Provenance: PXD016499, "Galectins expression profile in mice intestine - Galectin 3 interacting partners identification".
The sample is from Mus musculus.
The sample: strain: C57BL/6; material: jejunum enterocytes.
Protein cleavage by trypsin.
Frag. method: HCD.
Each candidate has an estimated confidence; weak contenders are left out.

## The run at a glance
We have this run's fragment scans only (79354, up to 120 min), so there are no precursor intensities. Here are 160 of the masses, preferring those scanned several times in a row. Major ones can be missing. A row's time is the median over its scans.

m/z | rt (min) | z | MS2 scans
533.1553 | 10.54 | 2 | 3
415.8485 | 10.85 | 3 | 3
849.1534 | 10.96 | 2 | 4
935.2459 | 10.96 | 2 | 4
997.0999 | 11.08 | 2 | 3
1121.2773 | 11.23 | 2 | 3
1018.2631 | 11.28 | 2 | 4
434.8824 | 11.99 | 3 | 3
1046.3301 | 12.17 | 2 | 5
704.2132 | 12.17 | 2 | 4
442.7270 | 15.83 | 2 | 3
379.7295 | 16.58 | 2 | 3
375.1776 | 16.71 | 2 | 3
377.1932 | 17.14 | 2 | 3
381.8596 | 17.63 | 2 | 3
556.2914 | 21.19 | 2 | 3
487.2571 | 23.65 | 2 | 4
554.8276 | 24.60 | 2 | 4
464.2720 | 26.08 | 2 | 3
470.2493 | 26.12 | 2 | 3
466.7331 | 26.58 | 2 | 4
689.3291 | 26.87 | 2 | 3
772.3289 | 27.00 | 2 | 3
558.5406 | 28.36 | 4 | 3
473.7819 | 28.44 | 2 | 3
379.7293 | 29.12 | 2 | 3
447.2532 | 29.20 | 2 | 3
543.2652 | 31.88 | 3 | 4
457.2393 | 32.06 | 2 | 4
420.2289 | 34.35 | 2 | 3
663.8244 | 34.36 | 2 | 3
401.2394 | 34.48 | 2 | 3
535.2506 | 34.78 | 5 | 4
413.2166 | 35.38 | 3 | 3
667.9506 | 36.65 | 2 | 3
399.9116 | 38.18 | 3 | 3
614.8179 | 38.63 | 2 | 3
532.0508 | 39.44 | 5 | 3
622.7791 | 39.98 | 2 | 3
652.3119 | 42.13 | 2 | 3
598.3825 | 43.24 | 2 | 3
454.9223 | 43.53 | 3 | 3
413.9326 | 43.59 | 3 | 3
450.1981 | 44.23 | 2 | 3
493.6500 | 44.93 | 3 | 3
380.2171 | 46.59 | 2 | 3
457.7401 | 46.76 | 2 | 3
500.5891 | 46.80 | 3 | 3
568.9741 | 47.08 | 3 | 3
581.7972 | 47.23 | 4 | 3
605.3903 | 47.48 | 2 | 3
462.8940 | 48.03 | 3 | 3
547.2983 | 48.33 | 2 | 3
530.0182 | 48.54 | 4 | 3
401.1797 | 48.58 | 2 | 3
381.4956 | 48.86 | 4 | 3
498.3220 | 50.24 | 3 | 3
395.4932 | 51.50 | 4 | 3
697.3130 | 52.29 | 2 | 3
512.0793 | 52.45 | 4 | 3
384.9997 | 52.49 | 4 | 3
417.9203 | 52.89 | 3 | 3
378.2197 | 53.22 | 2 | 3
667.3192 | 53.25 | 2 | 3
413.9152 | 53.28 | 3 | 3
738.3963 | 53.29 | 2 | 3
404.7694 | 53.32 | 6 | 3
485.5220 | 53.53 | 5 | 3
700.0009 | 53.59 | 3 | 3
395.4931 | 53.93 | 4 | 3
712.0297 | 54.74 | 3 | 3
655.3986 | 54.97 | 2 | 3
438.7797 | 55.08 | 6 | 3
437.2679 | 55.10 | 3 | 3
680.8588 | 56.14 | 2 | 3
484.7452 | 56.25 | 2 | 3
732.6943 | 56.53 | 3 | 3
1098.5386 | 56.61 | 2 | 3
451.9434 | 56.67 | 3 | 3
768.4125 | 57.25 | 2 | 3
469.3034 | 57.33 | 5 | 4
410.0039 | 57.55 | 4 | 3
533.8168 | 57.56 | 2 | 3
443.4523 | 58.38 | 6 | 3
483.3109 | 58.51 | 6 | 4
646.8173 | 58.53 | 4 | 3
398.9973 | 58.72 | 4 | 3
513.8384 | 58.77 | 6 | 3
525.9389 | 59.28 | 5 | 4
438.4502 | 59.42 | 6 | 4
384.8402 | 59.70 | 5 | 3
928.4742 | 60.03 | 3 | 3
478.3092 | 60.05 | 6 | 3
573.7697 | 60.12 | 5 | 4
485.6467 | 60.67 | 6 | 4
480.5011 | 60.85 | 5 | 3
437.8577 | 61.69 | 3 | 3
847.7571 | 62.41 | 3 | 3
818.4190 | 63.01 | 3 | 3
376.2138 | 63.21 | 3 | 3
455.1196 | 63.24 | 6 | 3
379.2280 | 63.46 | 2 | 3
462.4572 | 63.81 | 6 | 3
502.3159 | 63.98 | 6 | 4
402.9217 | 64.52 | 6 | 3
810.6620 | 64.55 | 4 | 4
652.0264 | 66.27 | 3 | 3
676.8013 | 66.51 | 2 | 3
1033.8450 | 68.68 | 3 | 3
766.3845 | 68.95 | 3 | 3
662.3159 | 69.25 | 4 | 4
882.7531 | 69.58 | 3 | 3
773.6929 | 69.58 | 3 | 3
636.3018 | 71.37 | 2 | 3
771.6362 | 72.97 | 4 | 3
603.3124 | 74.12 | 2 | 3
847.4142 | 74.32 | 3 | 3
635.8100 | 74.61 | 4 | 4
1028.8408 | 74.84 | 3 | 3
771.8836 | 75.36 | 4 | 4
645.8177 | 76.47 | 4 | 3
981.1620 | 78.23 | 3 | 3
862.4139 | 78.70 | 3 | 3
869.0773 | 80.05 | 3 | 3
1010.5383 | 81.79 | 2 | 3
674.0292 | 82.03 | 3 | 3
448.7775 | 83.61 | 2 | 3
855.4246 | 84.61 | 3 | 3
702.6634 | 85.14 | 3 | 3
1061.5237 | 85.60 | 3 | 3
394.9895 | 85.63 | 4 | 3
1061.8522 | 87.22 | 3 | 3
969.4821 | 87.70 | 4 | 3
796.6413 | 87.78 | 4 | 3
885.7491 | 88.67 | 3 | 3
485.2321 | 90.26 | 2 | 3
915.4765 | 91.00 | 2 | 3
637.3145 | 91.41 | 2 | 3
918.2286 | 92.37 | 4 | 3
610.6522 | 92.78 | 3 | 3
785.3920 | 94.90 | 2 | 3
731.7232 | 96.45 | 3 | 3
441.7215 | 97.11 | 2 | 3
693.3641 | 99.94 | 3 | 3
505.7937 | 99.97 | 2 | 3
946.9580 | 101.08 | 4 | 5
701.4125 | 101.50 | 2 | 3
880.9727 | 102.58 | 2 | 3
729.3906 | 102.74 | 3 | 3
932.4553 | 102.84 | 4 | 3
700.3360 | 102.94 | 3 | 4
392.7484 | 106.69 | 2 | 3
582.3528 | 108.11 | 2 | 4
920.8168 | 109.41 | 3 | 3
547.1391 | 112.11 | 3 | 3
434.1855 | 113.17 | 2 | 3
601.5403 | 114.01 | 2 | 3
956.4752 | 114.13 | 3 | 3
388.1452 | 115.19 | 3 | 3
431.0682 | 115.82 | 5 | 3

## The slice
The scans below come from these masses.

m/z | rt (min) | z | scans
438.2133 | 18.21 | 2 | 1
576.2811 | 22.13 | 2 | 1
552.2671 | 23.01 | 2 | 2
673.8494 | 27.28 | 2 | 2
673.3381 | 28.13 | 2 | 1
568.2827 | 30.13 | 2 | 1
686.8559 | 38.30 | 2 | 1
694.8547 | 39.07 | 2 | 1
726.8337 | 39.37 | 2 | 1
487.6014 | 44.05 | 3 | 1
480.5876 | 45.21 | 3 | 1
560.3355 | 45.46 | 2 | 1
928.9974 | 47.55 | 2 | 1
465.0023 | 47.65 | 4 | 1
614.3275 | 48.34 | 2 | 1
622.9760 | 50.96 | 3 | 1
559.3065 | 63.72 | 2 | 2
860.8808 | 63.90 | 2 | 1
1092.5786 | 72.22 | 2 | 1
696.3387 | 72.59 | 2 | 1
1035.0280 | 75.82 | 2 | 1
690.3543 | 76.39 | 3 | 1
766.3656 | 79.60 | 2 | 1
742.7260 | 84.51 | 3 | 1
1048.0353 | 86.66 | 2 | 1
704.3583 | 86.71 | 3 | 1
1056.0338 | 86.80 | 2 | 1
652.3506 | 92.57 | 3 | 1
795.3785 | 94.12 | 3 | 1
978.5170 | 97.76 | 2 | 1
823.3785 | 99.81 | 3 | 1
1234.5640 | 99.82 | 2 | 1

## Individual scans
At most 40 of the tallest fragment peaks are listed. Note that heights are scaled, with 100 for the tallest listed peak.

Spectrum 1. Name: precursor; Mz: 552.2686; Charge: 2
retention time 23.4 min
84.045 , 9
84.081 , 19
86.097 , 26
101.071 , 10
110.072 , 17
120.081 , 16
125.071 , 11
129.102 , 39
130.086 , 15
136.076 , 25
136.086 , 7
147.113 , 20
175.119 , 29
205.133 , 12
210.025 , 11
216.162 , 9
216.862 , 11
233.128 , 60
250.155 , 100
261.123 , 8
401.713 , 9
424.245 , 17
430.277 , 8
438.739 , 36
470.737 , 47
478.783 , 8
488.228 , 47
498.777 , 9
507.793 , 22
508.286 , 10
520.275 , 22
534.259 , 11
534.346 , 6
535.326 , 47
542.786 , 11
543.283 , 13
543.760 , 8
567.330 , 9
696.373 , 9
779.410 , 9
Annotation:
y1 175.12
y4 430.28
y5 567.33
y6 696.37
y8++ 470.74
b2 261.12
y7-CH4SO 779.41
y8-CH4SO++ 438.74
a2 233.13
precursor-NH3++ 543.76
imm(E-H2O) 84.05
imm(H) 110.07
imm(Y) 136.08
Potential peptides:
#1 YPM[Oxidation]EHGVVR: 0.99

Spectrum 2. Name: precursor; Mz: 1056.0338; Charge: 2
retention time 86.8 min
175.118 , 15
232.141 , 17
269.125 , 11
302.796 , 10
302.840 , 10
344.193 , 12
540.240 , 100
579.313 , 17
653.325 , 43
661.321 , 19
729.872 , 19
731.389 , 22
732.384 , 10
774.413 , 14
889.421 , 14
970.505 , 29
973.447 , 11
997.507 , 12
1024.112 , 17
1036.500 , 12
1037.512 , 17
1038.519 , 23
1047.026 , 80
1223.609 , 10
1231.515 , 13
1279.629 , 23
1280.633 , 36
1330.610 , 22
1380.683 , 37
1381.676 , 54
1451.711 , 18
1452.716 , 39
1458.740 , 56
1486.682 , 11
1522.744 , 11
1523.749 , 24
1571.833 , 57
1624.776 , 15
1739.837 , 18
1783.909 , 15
Annotation:
y1 175.12
y6 731.39
y12 1458.74
y12++ 729.87
y13 1571.83
y15 1783.91
y16++ 970.51
b4 540.24
b5 653.33
b11 1380.68
precursor-H2O++ 1047.03
b11 M+1 1381.68
Potential peptides:
#1 [Acetyl]-ERPDLPPIQYEPVLC[Carbamidomethyl]SR: 0.30

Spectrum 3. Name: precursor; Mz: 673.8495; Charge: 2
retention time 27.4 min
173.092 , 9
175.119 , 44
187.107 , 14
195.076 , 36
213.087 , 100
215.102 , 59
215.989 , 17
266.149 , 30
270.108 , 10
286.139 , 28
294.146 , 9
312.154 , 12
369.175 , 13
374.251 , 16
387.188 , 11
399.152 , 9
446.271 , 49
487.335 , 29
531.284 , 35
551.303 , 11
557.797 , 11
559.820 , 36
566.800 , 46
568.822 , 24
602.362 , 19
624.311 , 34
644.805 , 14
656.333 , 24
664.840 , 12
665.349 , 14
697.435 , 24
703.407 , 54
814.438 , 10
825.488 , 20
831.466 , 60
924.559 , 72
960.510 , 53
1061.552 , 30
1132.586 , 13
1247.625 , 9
Annotation:
y1 175.12
y3 374.25
y4 487.34
y5 602.36
y6 703.41
y7 831.47
y8 960.51
y9 1061.55
y9++ 531.28
y10 1132.59
y10++ 566.80
y11 1247.63
y11++ 624.31
b2 215.10
b3 286.14
b4 387.19
y7-NH3 814.44
y10-H2O++ 557.80
b4-H2O 369.18
a2 187.11
precursor-H2O++ 664.84
internal AT 173.09
Potential peptides:
#1 VDATEQTDLAKR: 0.99

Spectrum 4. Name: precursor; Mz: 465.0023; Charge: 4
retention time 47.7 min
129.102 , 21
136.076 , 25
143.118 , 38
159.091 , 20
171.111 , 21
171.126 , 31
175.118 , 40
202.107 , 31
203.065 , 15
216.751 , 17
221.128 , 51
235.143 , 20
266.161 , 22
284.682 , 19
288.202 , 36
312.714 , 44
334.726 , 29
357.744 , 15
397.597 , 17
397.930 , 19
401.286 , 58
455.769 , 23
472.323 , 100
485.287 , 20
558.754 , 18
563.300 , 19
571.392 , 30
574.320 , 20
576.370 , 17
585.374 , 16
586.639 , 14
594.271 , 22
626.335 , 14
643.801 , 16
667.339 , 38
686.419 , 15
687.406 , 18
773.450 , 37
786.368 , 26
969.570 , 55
Annotation:
y1 175.12
y2 288.20
y3 401.29
y4 472.32
y5 571.39
y6 686.42
y7 773.45
y9 969.57
y9++ 485.29
y16+++ 586.64
b2 171.11
b12++ 643.80
a2 143.12
internal SD 203.07
internal HK 266.16
imm(Y) 136.08
Potential peptides:
#1 VASDSYHKPVSDVALLR: 0.99

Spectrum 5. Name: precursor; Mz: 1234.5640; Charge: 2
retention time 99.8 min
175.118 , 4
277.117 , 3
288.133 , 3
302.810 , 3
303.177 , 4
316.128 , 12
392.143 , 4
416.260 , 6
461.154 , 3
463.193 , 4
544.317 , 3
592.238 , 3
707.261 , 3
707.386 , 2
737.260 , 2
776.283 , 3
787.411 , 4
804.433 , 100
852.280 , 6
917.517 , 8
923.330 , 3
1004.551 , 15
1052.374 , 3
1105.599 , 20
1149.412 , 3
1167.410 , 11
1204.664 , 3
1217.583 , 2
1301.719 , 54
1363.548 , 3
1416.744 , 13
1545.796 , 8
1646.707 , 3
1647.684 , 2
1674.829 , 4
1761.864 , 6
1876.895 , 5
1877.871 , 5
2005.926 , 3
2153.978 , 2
Annotation:
y1 175.12
y2 303.18
y3 416.26
y4 544.32
y5 707.39
y6 804.43
y7 917.52
y8 1004.55
y9 1105.60
y10 1204.66
y11 1301.72
y12 1416.74
y13 1545.80
y14 1674.83
y15 1761.86
y16 1876.90
y17 2005.93
b2 316.13
b3 463.19
b4 592.24
b5 707.26
b7 923.33
b8 1052.37
b9 1167.41
y6-NH3 787.41
b6-H2O 776.28
a2 288.13
internal EF 277.12
internal FED 392.14
Potential peptides:
#1 WEFEDSEEDPVTSIPYQLQR: 0.99

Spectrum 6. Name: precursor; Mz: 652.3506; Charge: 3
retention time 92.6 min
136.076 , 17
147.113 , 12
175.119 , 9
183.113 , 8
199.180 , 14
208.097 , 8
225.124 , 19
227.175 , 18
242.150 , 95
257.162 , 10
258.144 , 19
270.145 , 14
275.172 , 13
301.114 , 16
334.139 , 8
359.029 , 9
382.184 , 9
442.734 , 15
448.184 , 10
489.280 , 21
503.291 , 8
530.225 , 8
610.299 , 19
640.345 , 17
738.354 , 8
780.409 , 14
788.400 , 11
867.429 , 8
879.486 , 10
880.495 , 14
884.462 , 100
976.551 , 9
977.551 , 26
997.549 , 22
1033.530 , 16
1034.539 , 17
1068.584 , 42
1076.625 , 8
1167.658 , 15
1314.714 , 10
Annotation:
y1 147.11
y2 275.17
y4 503.29
y5 640.35
y7 884.46
y7++ 442.73
y8 997.55
y9 1068.58
y10 1167.66
y11 1314.71
b2 242.15
b7 788.40
y2-H2O 257.16
y2-NH3 258.14
y7-NH3 867.43
b2-NH3 225.12
internal NGE 301.11
internal GEF 334.14
internal NGEF 448.18
internal PFHLD 610.30
internal PFHLDQ 738.35
Potential peptides:
#1 LQVNGEFVALPFHLDQK: 0.99

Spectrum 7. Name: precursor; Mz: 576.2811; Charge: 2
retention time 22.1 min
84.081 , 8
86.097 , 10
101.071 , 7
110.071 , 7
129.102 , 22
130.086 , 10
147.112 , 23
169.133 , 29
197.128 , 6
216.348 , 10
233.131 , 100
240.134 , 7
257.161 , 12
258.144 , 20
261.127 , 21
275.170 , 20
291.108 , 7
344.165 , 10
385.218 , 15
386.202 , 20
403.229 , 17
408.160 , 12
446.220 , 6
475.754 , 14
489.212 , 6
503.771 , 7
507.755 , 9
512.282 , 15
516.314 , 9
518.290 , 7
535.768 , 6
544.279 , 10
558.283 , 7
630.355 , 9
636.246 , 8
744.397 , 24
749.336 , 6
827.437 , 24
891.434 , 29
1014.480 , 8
Annotation:
y1 147.11
y2 275.17
y3 403.23
y4 516.31
y5 630.36
y6 744.40
y7 891.43
y7++ 446.22
b2 261.13
b3 408.16
b5 636.25
b6 749.34
y1-H2O 129.10
y1-NH3 130.09
y2-H2O 257.16
y2-NH3 258.14
y3-H2O 385.22
y3-NH3 386.20
y7-CH4SO 827.44
b2-CH4SO 197.13
b3-CH4SO 344.17
a2 233.13
precursor-CH4SO++ 544.28
internal IM[Oxidation]NN 489.21
imm(K-NH3) 84.08
imm(L/I) 86.10
imm(Q) 101.07
Potential peptides:
#1 M[Oxidation]IM[Oxidation]NNIQQK: 0.99

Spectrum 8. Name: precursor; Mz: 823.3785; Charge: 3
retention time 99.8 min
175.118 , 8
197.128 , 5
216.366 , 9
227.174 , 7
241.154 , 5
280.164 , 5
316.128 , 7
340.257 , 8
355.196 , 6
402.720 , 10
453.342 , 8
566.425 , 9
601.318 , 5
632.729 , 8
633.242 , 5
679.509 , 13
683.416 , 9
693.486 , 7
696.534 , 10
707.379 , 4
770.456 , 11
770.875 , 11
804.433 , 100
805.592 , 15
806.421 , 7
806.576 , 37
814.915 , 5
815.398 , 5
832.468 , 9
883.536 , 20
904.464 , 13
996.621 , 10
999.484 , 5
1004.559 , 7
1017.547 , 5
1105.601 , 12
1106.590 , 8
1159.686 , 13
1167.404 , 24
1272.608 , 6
Same neutral mass as scan 5, at another charge and at about the same time. Recurring here: scan 5's b2, b9, y1, y5, y6, y8 and y9.
Annotation:
y1 175.12
y5 707.38
y6 804.43
y6++ 402.72
y8 1004.56
y9 1105.60
b2 316.13
b9 1167.40
Potential peptides:
#1 WEFEDSEEDPVTSIPYQLQR: 0.90

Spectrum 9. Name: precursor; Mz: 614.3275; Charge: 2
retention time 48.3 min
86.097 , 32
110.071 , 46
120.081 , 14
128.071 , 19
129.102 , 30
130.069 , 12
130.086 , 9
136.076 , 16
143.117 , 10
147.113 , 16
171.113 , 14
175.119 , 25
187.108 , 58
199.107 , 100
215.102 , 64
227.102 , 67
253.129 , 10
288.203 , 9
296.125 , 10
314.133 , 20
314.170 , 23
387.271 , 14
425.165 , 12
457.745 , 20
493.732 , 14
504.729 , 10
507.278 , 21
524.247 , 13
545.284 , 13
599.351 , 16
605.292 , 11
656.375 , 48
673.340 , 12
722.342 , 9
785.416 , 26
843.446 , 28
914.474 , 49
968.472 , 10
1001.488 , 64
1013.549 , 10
Annotation:
y1 147.11
y4 545.28
y5 673.34
y7 843.45
y8 914.47
y8++ 457.75
y9 1013.55
y9++ 507.28
b2 215.10
b3 314.17
y1-H2O 129.10
y1-NH3 130.09
a2 187.11
internal VA-CO 143.12
internal VA 171.11
imm(L/I) 86.10
imm(H) 110.07
imm(F) 120.08
Potential peptides:
#1 DVVAGIQHNFK: 0.99

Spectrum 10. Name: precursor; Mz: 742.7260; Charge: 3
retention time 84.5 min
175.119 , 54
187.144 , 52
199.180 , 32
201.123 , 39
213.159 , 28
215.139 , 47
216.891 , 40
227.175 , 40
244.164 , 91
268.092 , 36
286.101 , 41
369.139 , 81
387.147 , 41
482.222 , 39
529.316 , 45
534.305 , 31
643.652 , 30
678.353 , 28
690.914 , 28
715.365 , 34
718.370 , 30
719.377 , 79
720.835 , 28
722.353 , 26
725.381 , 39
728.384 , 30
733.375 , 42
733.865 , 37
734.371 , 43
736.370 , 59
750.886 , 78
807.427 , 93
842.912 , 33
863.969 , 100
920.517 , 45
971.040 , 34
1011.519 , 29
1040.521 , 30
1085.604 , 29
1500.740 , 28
Annotation:
y2 244.16
y9 1085.60
y12++ 715.37
y13 1500.74
y13++ 750.89
y14++ 807.43
y15++ 863.97
y16++ 920.52
y17++ 971.04
b2 286.10
b3 387.15
b18++ 1040.52
y9-H2O++ 534.31
b2-H2O 268.09
b3-H2O 369.14
b4-H2O 482.22
internal TI-CO 187.14
internal II-CO 199.18
internal TI 215.14
internal II 227.18
Potential peptides:
#1 [Acetyl]-NETIILANTENTELRDLPK: 0.75

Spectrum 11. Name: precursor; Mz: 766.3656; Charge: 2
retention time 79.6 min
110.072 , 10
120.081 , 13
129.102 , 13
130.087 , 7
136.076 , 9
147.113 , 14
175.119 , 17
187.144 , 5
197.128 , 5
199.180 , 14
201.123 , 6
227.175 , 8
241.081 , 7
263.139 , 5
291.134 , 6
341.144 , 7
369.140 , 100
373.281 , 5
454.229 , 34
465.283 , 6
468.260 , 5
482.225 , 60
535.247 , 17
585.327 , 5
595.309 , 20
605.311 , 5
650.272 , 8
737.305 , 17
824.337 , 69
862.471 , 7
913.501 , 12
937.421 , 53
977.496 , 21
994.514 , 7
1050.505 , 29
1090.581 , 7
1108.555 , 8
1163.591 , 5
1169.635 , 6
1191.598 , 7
Annotation:
y1 175.12
y5 535.25
y6 650.27
y7 737.31
y8 824.34
y9 937.42
y10 1050.51
y11 1163.59
b2 241.08
b3 369.14
b4 482.23
b5 595.31
a3 341.14
a4 454.23
internal LS 201.12
Potential peptides:
#1 [Gln->pyro-Glu]-QEQILLSSDSASDR: 0.99
Likely interfering peptide: IITHPNFNGNTLDNDIM[Oxidation]LIK, 3+, precursor 767.06. Ions: y1 147.11, b2 227.18, y3 373.28, b4 465.28, y7 862.47, y8 977.50, b9 994.51, y9 1090.58, b10 1108.56

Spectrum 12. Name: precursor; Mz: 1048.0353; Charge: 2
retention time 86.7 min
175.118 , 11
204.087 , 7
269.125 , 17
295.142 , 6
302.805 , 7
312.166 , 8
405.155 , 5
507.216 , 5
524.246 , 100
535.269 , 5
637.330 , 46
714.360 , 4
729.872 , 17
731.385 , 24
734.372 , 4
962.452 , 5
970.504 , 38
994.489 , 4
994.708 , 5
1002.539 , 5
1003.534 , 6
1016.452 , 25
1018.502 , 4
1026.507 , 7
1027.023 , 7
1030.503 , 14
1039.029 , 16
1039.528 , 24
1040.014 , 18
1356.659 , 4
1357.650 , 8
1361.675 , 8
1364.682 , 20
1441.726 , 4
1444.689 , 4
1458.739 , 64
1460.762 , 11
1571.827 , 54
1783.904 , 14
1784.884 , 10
Annotation:
y1 175.12
y4 535.27
y6 731.39
y11 1361.68
y12 1458.74
y12++ 729.87
y13 1571.83
y15 1783.90
y16++ 970.50
b2 312.17
b4 524.25
b5 637.33
b11 1364.68
y3-NH3 405.16
y6-NH3 714.36
b2-NH3 295.14
b4-NH3 507.22
precursor-H2O++ 1039.03
precursor-NH3++ 1039.53
Potential peptides:
#1 [Delta:H(2)C(2)]-ERPDLPPIQYEPVLC[Carbamidomethyl]SR: 0.85

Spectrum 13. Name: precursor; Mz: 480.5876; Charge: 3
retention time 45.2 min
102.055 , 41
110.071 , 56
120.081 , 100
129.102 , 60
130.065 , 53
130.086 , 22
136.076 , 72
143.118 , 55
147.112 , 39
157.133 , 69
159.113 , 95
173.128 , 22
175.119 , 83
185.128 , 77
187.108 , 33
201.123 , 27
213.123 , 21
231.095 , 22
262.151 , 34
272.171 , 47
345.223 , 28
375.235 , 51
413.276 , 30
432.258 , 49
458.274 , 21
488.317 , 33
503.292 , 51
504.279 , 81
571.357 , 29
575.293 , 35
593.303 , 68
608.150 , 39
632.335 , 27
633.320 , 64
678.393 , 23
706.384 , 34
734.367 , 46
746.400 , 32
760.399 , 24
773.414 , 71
Annotation:
y1 175.12
y2 262.15
y3 375.24
y4 504.28
y5 633.32
y6 734.37
b5 593.30
b6 706.38
b5-H2O 575.29
a6 678.39
imm(E) 102.06
imm(Y) 136.08
Potential peptides:
#1 RYVSSLTEEISR: 0.99

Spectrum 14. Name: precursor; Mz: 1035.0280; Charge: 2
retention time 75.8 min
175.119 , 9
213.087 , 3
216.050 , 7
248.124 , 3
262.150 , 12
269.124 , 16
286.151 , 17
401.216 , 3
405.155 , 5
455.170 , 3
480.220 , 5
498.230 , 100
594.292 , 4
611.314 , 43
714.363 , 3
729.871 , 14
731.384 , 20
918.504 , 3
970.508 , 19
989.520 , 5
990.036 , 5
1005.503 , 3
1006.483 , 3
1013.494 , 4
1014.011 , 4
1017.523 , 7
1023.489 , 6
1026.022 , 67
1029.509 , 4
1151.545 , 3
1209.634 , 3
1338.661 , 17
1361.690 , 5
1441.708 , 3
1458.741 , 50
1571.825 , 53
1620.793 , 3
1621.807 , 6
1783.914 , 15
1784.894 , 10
Compared with scan 12, the neutral mass is about 26.01 Da lighter. Shared peaks include scan 12's y1, y6, y11, y12, y12++, y13, y15 and y16++. Moved by the same mass: that scan's b2 to 286.15, b4 to 498.23, b5 to 611.31, b11 to 1338.66.
Annotation:
y1 175.12
y2 262.15
y6 731.38
y8 1023.49
y9 1151.55
y11 1361.69
y12 1458.74
y12++ 729.87
y13 1571.83
y15 1783.91
y16++ 970.51
b2 286.15
b4 498.23
b5 611.31
b8 918.50
b10 1209.63
b11 1338.66
y3-NH3 405.16
y6-NH3 714.36
y12-NH3 1441.71
b2-NH3 269.12
b4-H2O 480.22
b5-NH3 594.29
precursor-H2O++ 1026.02
internal PD 213.09
Potential peptides:
#1 ERPDLPPIQYEPVLC[Carbamidomethyl]SR: 0.99

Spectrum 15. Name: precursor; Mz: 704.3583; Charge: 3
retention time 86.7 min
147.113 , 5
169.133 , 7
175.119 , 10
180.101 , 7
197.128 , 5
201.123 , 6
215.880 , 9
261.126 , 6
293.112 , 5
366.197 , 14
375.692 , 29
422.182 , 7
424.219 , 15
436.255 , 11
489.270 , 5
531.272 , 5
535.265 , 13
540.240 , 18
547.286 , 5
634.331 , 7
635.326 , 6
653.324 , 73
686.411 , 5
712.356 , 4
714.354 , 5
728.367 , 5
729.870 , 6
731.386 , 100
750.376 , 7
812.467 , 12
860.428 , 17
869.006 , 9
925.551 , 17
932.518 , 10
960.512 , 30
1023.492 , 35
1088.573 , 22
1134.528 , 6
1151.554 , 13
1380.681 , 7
Compared with scan 14, this peptide measures about 42.01 Da heavier. Shared peaks include that scan's y1, y6, y8, y9 and y12++. Shifted by that mass: scan 14's b4 to 540.24, b5 to 653.32, b8 to 960.51, b11 to 1380.68.
Annotation:
y1 175.12
y3 422.18
y4 535.27
y5 634.33
y6 731.39
y6++ 366.20
y7 860.43
y8 1023.49
y9 1151.55
y12++ 729.87
b4 540.24
b5 653.32
b6 750.38
b6++ 375.69
b7++ 424.22
b8 960.51
b9 1088.57
b11 1380.68
y6-NH3 714.35
y9-NH3 1134.53
a8 932.52
internal PV-CO 169.13
internal PV 197.13
internal YE 293.11
internal PPIQ 436.26
Potential peptides:
#1 [Acetyl]-ERPDLPPIQYEPVLC[Carbamidomethyl]SR: 0.70

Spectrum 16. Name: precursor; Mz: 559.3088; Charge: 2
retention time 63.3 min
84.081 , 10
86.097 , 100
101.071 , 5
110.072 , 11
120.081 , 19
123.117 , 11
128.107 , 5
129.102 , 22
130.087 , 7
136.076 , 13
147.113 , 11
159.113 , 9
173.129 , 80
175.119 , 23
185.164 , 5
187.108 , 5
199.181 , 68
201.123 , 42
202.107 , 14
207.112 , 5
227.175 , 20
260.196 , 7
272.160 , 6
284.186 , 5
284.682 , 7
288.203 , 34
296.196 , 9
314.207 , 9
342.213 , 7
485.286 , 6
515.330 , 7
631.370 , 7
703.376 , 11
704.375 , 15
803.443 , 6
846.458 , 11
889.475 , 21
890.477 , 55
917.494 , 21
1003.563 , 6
Annotation:
y1 147.11
y2 260.20
y5 631.37
y7 846.46
y8 917.49
b2 201.12
b3 272.16
y1-H2O 129.10
y1-NH3 130.09
a2 173.13
imm(K-NH3) 84.08
imm(L/I) 86.10
imm(Q) 101.07
Potential peptides:
#1 SLASQLEEIK: 0.99

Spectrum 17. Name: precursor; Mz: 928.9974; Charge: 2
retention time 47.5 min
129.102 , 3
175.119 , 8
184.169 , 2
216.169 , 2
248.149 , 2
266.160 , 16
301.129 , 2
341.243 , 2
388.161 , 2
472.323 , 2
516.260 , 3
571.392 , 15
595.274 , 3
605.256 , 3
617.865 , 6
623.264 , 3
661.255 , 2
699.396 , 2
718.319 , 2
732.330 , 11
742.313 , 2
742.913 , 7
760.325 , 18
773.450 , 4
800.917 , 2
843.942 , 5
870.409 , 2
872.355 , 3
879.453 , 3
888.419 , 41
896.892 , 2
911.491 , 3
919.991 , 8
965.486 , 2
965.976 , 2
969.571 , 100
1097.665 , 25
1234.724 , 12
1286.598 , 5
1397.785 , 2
Same neutral mass as scan 4, at another charge and at about the same time. Recurring here: that scan's y1, y4, y5, y7 and y9.
Annotation:
y1 175.12
y4 472.32
y5 571.39
y7 773.45
y9 969.57
y10 1097.67
y11 1234.72
y11++ 617.87
y12 1397.79
y12++ 699.40
y13++ 742.91
y15++ 843.94
y16++ 879.45
b6 623.26
b7 760.33
b8 888.42
b12 1286.60
b6-H2O 605.26
b7-H2O 742.31
b8-H2O 870.41
a6 595.27
a7 732.33
precursor-H2O++ 919.99
internal HK 266.16
internal YH 301.13
internal SYH 388.16
Potential peptides:
#1 VASDSYHKPVSDVALLR: 0.99

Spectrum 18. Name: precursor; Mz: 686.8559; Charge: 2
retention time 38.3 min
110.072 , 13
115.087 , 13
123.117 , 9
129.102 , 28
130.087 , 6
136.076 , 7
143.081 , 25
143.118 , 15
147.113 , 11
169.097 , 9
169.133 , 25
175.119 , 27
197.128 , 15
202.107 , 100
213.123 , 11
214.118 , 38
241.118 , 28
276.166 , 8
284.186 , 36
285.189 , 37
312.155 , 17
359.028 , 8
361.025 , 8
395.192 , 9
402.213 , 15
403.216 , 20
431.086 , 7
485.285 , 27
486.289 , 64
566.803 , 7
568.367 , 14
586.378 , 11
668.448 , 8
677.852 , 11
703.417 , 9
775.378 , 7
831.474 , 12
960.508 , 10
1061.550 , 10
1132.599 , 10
Relative to scan 3, the neutral mass is about 26.01 Da heavier. The peaks in common include that scan's y1, y6, y7, y8, y9, y10 and y10++. Moved by the same mass: scan 3's b2 to 241.12, b3 to 312.16.
Annotation:
y1 175.12
y6 703.42
y7 831.47
y8 960.51
y9 1061.55
y10 1132.60
y10++ 566.80
b2 241.12
b3 312.16
b4-H2O 395.19
a2 213.12
precursor-H2O++ 677.85
Potential peptides:
#1 [Delta:H(2)C(2)]-VDATEQTDLAKR: 0.80

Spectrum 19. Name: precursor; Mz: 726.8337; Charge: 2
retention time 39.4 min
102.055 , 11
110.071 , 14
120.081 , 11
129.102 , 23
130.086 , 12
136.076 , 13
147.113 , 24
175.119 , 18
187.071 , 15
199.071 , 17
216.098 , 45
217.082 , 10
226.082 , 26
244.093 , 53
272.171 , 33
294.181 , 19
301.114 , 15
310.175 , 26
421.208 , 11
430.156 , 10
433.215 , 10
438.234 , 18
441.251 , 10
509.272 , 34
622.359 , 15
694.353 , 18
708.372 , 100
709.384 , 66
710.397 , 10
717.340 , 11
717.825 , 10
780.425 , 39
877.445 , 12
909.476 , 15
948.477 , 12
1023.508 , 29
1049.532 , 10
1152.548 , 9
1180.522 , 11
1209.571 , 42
Annotation:
y1 147.11
y2 310.18
y3 438.23
y4 509.27
y5 622.36
y6 709.38
y7 780.43
y8 909.48
y9 1023.51
y10 1152.55
y11 1209.57
b2 244.09
b3 301.11
b4 430.16
y1-H2O 129.10
y1-NH3 130.09
y3-NH3 421.21
b2-H2O 226.08
a2 216.10
precursor-H2O++ 717.83
internal EG 187.07
imm(E) 102.06
imm(Y) 136.08
Potential peptides:
#1 NEGENEASLAQYK: 0.99

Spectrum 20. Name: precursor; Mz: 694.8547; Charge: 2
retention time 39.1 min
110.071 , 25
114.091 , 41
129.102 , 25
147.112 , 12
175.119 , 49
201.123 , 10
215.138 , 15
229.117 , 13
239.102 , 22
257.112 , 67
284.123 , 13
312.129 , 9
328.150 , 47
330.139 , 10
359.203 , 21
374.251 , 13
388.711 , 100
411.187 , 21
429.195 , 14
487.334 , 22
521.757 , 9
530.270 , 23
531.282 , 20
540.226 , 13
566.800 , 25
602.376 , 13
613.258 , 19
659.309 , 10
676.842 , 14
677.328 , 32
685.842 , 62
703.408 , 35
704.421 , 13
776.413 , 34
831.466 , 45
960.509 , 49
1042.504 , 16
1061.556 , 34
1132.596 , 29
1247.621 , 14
Relative to scan 3, this peptide measures about 42.01 Da heavier. The peaks in common include scan 3's y6, y7, y8, y9, y9++, y10, y10++ and y11. Shifted by that mass: that scan's b2 to 257.11, b3 to 328.15, b4 to 429.20.
Annotation:
y1 175.12
y3 374.25
y4 487.33
y6 703.41
y7 831.47
y8 960.51
y9 1061.56
y9++ 531.28
y10 1132.60
y10++ 566.80
y11 1247.62
b2 257.11
b3 328.15
b4 429.20
b2-H2O 239.10
b4-H2O 411.19
b5-H2O 540.23
a1 114.09
a2 229.12
precursor-H2O++ 685.84
Potential peptides:
#1 [Acetyl]-VDATEQTDLAKR: 0.85

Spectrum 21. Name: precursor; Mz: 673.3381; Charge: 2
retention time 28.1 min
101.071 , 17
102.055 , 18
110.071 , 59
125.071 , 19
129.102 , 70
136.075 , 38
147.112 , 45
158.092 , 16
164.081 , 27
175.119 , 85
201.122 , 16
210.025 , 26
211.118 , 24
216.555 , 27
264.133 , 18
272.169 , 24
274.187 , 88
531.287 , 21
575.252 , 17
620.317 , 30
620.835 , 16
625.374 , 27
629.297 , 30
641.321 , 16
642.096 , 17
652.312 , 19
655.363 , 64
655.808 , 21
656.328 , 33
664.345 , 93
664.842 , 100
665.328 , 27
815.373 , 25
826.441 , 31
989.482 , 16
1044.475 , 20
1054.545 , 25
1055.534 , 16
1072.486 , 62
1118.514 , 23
Annotation:
y1 175.12
y2 274.19
y4 531.29
y8 989.48
b9 1072.49
y1-NH3 158.09
b2-NH3 211.12
imm(Q) 101.07
imm(E) 102.06
Potential peptides:
#1 ARESELEQEVR: 0.99

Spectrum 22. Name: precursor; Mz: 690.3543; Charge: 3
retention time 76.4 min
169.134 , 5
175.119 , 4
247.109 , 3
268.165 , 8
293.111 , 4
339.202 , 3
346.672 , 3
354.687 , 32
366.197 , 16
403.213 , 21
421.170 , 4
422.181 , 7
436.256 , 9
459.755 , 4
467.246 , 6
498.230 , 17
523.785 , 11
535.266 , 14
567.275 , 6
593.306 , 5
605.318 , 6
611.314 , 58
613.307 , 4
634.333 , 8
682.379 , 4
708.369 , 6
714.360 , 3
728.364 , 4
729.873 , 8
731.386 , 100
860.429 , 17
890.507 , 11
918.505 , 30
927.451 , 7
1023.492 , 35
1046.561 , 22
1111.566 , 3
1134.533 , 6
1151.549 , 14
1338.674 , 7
The same neutral mass as scan 14, in a different charge state. Shared peaks include scan 14's b5, b8, b11, y1, y6, y8, y9 and y12++.
Annotation:
y1 175.12
y3 422.18
y4 535.27
y5 634.33
y6 731.39
y6++ 366.20
y7 860.43
y8 1023.49
y9 1151.55
y12++ 729.87
b4 498.23
b5 611.31
b6 708.37
b6++ 354.69
b7++ 403.21
b8 918.51
b8++ 459.76
b9 1046.56
b9++ 523.79
b10++ 605.32
b11 1338.67
y6-NH3 714.36
y9-NH3 1134.53
y9-H2O++ 567.28
b5-H2O 593.31
a8 890.51
internal YE 293.11
internal PIQ 339.20
internal QYE 421.17
internal PPIQ 436.26
internal PPIQYE 728.36
Potential peptides:
#1 ERPDLPPIQYEPVLC[Carbamidomethyl]SR: 0.99

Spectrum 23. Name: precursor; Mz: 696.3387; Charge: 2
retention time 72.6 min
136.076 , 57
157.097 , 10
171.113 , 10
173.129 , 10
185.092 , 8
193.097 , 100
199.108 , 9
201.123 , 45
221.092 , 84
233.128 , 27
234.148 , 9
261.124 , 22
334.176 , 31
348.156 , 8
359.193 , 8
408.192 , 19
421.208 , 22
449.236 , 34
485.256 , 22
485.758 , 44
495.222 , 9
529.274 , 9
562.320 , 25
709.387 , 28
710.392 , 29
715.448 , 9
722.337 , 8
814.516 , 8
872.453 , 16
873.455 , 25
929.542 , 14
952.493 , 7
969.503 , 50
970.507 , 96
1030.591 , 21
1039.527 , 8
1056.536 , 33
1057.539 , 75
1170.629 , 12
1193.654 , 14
Annotation:
y3 359.19
y6 722.34
Potential peptides:
#1 VNDDLISEFPDK: 0.60
Likely interfering peptide: GYISPYFINTSK, 2+, precursor 695.36. Ions: b2 221.09, b3 334.18, b4 421.21, y4 449.24, y5 562.32, y6 709.39, y7 872.45, y8 969.50, y9 1056.54

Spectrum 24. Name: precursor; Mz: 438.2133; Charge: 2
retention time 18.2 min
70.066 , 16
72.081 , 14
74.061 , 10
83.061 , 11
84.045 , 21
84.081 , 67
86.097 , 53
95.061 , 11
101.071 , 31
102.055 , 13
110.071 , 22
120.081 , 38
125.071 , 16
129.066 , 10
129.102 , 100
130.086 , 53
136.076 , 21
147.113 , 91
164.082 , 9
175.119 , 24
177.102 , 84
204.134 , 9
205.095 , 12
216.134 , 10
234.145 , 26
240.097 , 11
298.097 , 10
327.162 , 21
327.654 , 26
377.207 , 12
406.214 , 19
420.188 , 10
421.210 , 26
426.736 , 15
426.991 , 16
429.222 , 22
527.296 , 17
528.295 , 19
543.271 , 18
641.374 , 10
Annotation:
y1 147.11
y3 406.21
y4 543.27
b2 205.10
y1-H2O 129.10
y1-NH3 130.09
y5-NH3++ 327.65
a2 177.10
imm(V) 72.08
imm(Q-NH3) 84.05
imm(K-NH3) 84.08
imm(Q) 101.07
imm(H) 110.07
imm(F) 120.08
Potential peptides:
#1 GFQHC[Carbamidomethyl]VK: 0.95

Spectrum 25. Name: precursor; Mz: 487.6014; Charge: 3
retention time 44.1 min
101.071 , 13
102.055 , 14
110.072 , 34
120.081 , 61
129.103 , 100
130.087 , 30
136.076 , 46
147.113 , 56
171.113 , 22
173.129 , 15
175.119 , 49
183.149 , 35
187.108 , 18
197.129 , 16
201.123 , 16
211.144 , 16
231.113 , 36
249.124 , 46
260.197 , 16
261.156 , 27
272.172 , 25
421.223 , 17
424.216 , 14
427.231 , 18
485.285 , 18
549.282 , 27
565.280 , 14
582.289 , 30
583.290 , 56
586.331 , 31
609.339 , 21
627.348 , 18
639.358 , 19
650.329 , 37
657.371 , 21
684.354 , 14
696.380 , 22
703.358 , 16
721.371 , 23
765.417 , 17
Annotation:
y1 175.12
y3 421.22
y4 549.28
y5 650.33
y6 721.37
b1 171.11
b3 427.23
b5 627.35
y4-CH4SO 485.29
y5-CH4SO 586.33
y6-CH4SO 657.37
y6-H2O 703.36
b5-H2O 609.34
imm(Q) 101.07
Potential peptides:
#1 [Acetyl]-KQQISLATQM[Oxidation]VR: 0.75

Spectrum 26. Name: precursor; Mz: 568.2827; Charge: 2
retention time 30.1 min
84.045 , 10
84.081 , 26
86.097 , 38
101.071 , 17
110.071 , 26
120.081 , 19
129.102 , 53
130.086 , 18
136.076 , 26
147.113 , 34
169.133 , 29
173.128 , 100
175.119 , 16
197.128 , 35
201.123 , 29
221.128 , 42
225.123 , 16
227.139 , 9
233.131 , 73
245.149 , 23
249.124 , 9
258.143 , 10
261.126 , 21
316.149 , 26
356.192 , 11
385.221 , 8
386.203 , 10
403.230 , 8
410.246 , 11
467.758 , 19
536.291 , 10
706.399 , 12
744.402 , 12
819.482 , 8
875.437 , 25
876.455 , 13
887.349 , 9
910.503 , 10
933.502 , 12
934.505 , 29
Relative to scan 7, this peptide measures about 16.00 Da lighter. Recurring here: scan 7's b2, y1, y3 and y6. Moved by the same mass: scan 7's y7 to 875.44.
Annotation:
y1 147.11
y3 403.23
y6 744.40
y7 875.44
b2 261.13
y1-H2O 129.10
y1-NH3 130.09
y2-NH3 258.14
y3-H2O 385.22
y3-NH3 386.20
b2-CH4SO 197.13
a2 233.13
internal NIQ 356.19
imm(Q-NH3) 84.05
imm(K-NH3) 84.08
imm(L/I) 86.10
imm(Q) 101.07
Potential peptides:
#1 M[Oxidation]IMNNIQQK: 0.99

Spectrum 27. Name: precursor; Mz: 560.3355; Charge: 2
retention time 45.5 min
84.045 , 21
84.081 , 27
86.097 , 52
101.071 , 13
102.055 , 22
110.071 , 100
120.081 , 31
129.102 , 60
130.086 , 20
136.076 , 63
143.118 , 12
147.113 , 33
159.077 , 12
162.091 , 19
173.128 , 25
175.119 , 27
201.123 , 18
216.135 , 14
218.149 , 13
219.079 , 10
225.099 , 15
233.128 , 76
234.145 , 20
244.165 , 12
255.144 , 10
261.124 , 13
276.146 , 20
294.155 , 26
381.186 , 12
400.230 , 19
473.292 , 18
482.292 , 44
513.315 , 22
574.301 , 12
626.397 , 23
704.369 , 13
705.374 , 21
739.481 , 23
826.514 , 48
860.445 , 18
Annotation:
y1 175.12
y4 400.23
y5 513.32
y6 626.40
y7 739.48
y8 826.51
y9++ 482.29
b3 294.16
b4 381.19
y2-NH3 255.14
b3-H2O 276.15
a2 129.10
internal SL-CO 173.13
internal SL 201.12
internal HS 225.10
imm(L/I) 86.10
imm(H) 110.07
Potential peptides:
#1 GVHSLILGAPR: 0.99

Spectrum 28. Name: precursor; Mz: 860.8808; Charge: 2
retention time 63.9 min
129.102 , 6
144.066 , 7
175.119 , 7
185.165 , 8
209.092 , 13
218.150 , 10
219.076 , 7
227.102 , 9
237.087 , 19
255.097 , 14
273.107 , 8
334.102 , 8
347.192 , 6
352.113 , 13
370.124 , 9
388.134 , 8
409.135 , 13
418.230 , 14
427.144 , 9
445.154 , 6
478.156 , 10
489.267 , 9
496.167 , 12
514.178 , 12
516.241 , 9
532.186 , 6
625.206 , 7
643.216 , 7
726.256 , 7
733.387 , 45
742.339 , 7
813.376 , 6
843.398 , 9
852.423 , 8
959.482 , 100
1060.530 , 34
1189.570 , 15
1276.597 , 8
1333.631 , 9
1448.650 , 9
Annotation:
y2 218.15
y3 347.19
y4 418.23
y5 489.27
y7 733.39
y9 959.48
y10 1060.53
y11 1189.57
y12 1276.60
y13 1333.63
y14 1448.65
b2 273.11
b3 388.13
b4 445.15
b5 532.19
y1-H2O 129.10
b2-H2O 255.10
b3-H2O 370.12
b4-H2O 427.14
b5-H2O 514.18
b6-H2O 643.22
a1 144.07
internal PE-H2O 209.09
internal PE 227.10
internal PFAAE 516.24
Potential peptides:
#1 [Acetyl]-ETDGSETPEPFAAEAK: 0.75

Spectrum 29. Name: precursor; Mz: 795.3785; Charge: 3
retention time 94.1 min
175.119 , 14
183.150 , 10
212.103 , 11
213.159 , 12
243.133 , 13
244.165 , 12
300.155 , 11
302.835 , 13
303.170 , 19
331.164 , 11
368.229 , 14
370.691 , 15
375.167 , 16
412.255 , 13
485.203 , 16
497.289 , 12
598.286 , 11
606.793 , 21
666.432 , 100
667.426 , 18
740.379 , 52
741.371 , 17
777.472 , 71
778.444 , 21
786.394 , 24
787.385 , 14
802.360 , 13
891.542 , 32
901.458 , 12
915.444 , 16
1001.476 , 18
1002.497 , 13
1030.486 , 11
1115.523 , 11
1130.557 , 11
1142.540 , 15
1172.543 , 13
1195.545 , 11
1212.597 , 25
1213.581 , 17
Annotation:
y2 244.17
y4 412.26
y7 740.38
y7++ 370.69
y10 1001.48
y11 1115.52
y12++ 606.79
b7 802.36
b8 915.44
b10 1172.54
y12-NH3 1195.55
b4-H2O 485.20
b5-H2O 598.29
internal ELG 300.16
Potential peptides:
#1 EPFELGELEQPNGGFPC[Carbamidomethyl]APAPK: 0.90

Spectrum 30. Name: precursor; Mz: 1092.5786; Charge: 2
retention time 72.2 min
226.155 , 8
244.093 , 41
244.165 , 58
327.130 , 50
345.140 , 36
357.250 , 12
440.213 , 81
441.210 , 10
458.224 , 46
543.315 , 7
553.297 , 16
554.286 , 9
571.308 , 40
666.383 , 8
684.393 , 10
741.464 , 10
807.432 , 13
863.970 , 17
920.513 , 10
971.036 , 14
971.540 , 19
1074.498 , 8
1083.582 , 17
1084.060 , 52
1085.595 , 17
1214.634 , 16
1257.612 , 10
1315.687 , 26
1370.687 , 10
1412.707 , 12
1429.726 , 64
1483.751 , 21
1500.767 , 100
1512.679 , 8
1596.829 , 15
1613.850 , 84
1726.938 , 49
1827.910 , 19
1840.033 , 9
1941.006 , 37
Annotation:
y2 244.17
y3 357.25
y6 741.46
y9 1085.60
y10 1214.63
y11 1315.69
y12 1429.73
y13 1500.77
y14 1613.85
y14++ 807.43
y15 1726.94
y15++ 863.97
y16 1840.03
y16++ 920.51
y17++ 971.04
b2 244.09
b3 345.14
b4 458.22
b5 571.31
b6 684.39
b16 1827.91
b17 1941.01
y2-H2O 226.16
y12-NH3 1412.71
y13-NH3 1483.75
y14-NH3 1596.83
b3-H2O 327.13
b4-H2O 440.21
b5-H2O 553.30
b5-NH3 554.29
b6-H2O 666.38
a5 543.32
precursor-H2O++ 1083.58
precursor-NH3++ 1084.06
y17++ M+1 971.54
Potential peptides:
#1 NETIILANTENTELRDLPK: 0.99

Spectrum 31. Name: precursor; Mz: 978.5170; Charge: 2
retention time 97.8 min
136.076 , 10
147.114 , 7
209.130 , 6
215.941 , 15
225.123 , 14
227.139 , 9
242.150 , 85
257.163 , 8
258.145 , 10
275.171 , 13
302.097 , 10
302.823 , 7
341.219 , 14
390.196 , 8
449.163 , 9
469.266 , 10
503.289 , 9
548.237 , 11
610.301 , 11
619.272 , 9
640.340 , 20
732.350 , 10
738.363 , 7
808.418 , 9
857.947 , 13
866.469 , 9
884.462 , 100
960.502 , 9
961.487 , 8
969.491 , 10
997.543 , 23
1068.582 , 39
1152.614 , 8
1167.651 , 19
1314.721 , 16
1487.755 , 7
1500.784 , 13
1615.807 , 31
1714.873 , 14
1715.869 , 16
Against scan 6, the neutral mass is about 0.99 Da heavier. The peaks in common include that scan's y2, y4, y5, y7, y8, y9, y10 and y11.
Annotation:
y1 147.11
y2 275.17
y3 390.20
y4 503.29
y5 640.34
y7 884.46
y8 997.54
y9 1068.58
y10 1167.65
y11 1314.72
y13 1500.78
y14 1615.81
y14++ 808.42
y15 1714.87
y15++ 857.95
b2 242.15
b3 341.22
y2-H2O 257.16
y2-NH3 258.15
b2-NH3 225.12
internal N[Deamidated]GE 302.10
internal N[Deamidated]GEF 449.16
internal PFHLD 610.30
y15 M+1 1715.87
Potential peptides:
#1 LQVN[Deamidated]GEFVALPFHLDQK: 0.99

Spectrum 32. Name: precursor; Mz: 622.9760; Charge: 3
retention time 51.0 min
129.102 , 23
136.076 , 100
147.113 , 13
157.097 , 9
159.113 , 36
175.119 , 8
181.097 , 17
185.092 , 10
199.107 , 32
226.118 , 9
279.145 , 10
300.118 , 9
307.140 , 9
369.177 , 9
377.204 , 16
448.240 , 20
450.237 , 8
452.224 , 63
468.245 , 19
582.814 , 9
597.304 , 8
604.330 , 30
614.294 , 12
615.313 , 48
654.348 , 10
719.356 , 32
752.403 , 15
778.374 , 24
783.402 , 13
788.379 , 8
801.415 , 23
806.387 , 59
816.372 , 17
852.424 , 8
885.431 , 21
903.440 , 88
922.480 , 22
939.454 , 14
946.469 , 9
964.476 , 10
Annotation:
y1 147.11
y3 377.20
y4 448.24
y6 604.33
y7 719.36
y8 806.39
y9 903.44
y9++ 452.22
b8 801.42
b9 964.48
y1-H2O 129.10
y8-H2O 788.38
y9-H2O 885.43
b8-H2O 783.40
b9-H2O 946.47
a2 159.11
internal GV 157.10
internal PS 185.09
internal PSD 300.12
internal PMSTVV 615.31
imm(Y) 136.08
Potential peptides:
#1 SVPMSTVVYPSDGVATEK: 0.40

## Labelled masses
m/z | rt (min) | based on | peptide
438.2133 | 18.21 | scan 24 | GFQHC[Carbamidomethyl]VK
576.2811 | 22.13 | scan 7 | M[Oxidation]IM[Oxidation]NNIQQK
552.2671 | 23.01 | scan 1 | YPM[Oxidation]EHGVVR
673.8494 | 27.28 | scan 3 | VDATEQTDLAKR
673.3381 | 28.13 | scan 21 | ARESELEQEVR
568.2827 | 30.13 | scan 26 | M[Oxidation]IMNNIQQK
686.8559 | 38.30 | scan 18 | [Delta:H(2)C(2)]-VDATEQTDLAKR (uncertain)
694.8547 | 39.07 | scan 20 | [Acetyl]-VDATEQTDLAKR
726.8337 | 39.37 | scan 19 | NEGENEASLAQYK
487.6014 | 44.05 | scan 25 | [Acetyl]-KQQISLATQM[Oxidation]VR (uncertain)
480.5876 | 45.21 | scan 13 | RYVSSLTEEISR
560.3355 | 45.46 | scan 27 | GVHSLILGAPR
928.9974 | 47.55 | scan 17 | VASDSYHKPVSDVALLR
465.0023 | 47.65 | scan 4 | VASDSYHKPVSDVALLR
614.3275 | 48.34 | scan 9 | DVVAGIQHNFK
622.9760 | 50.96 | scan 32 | SVPMSTVVYPSDGVATEK (only a guess)
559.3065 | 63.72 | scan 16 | SLASQLEEIK
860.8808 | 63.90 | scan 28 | [Acetyl]-ETDGSETPEPFAAEAK (uncertain)
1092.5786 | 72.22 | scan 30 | NETIILANTENTELRDLPK
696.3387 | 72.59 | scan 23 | VNDDLISEFPDK (uncertain)
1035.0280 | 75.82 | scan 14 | ERPDLPPIQYEPVLC[Carbamidomethyl]SR
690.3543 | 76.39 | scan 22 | ERPDLPPIQYEPVLC[Carbamidomethyl]SR
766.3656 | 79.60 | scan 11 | [Gln->pyro-Glu]-QEQILLSSDSASDR
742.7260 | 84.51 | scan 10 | [Acetyl]-NETIILANTENTELRDLPK (uncertain)
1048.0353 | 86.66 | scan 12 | [Delta:H(2)C(2)]-ERPDLPPIQYEPVLC[Carbamidomethyl]SR
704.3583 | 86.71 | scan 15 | [Acetyl]-ERPDLPPIQYEPVLC[Carbamidomethyl]SR (uncertain)
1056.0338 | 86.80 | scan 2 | [Acetyl]-ERPDLPPIQYEPVLC[Carbamidomethyl]SR (only a guess)
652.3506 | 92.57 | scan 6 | LQVNGEFVALPFHLDQK
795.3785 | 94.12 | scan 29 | EPFELGELEQPNGGFPC[Carbamidomethyl]APAPK
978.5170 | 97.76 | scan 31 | LQVN[Deamidated]GEFVALPFHLDQK
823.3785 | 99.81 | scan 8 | WEFEDSEEDPVTSIPYQLQR
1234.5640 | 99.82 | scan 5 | WEFEDSEEDPVTSIPYQLQR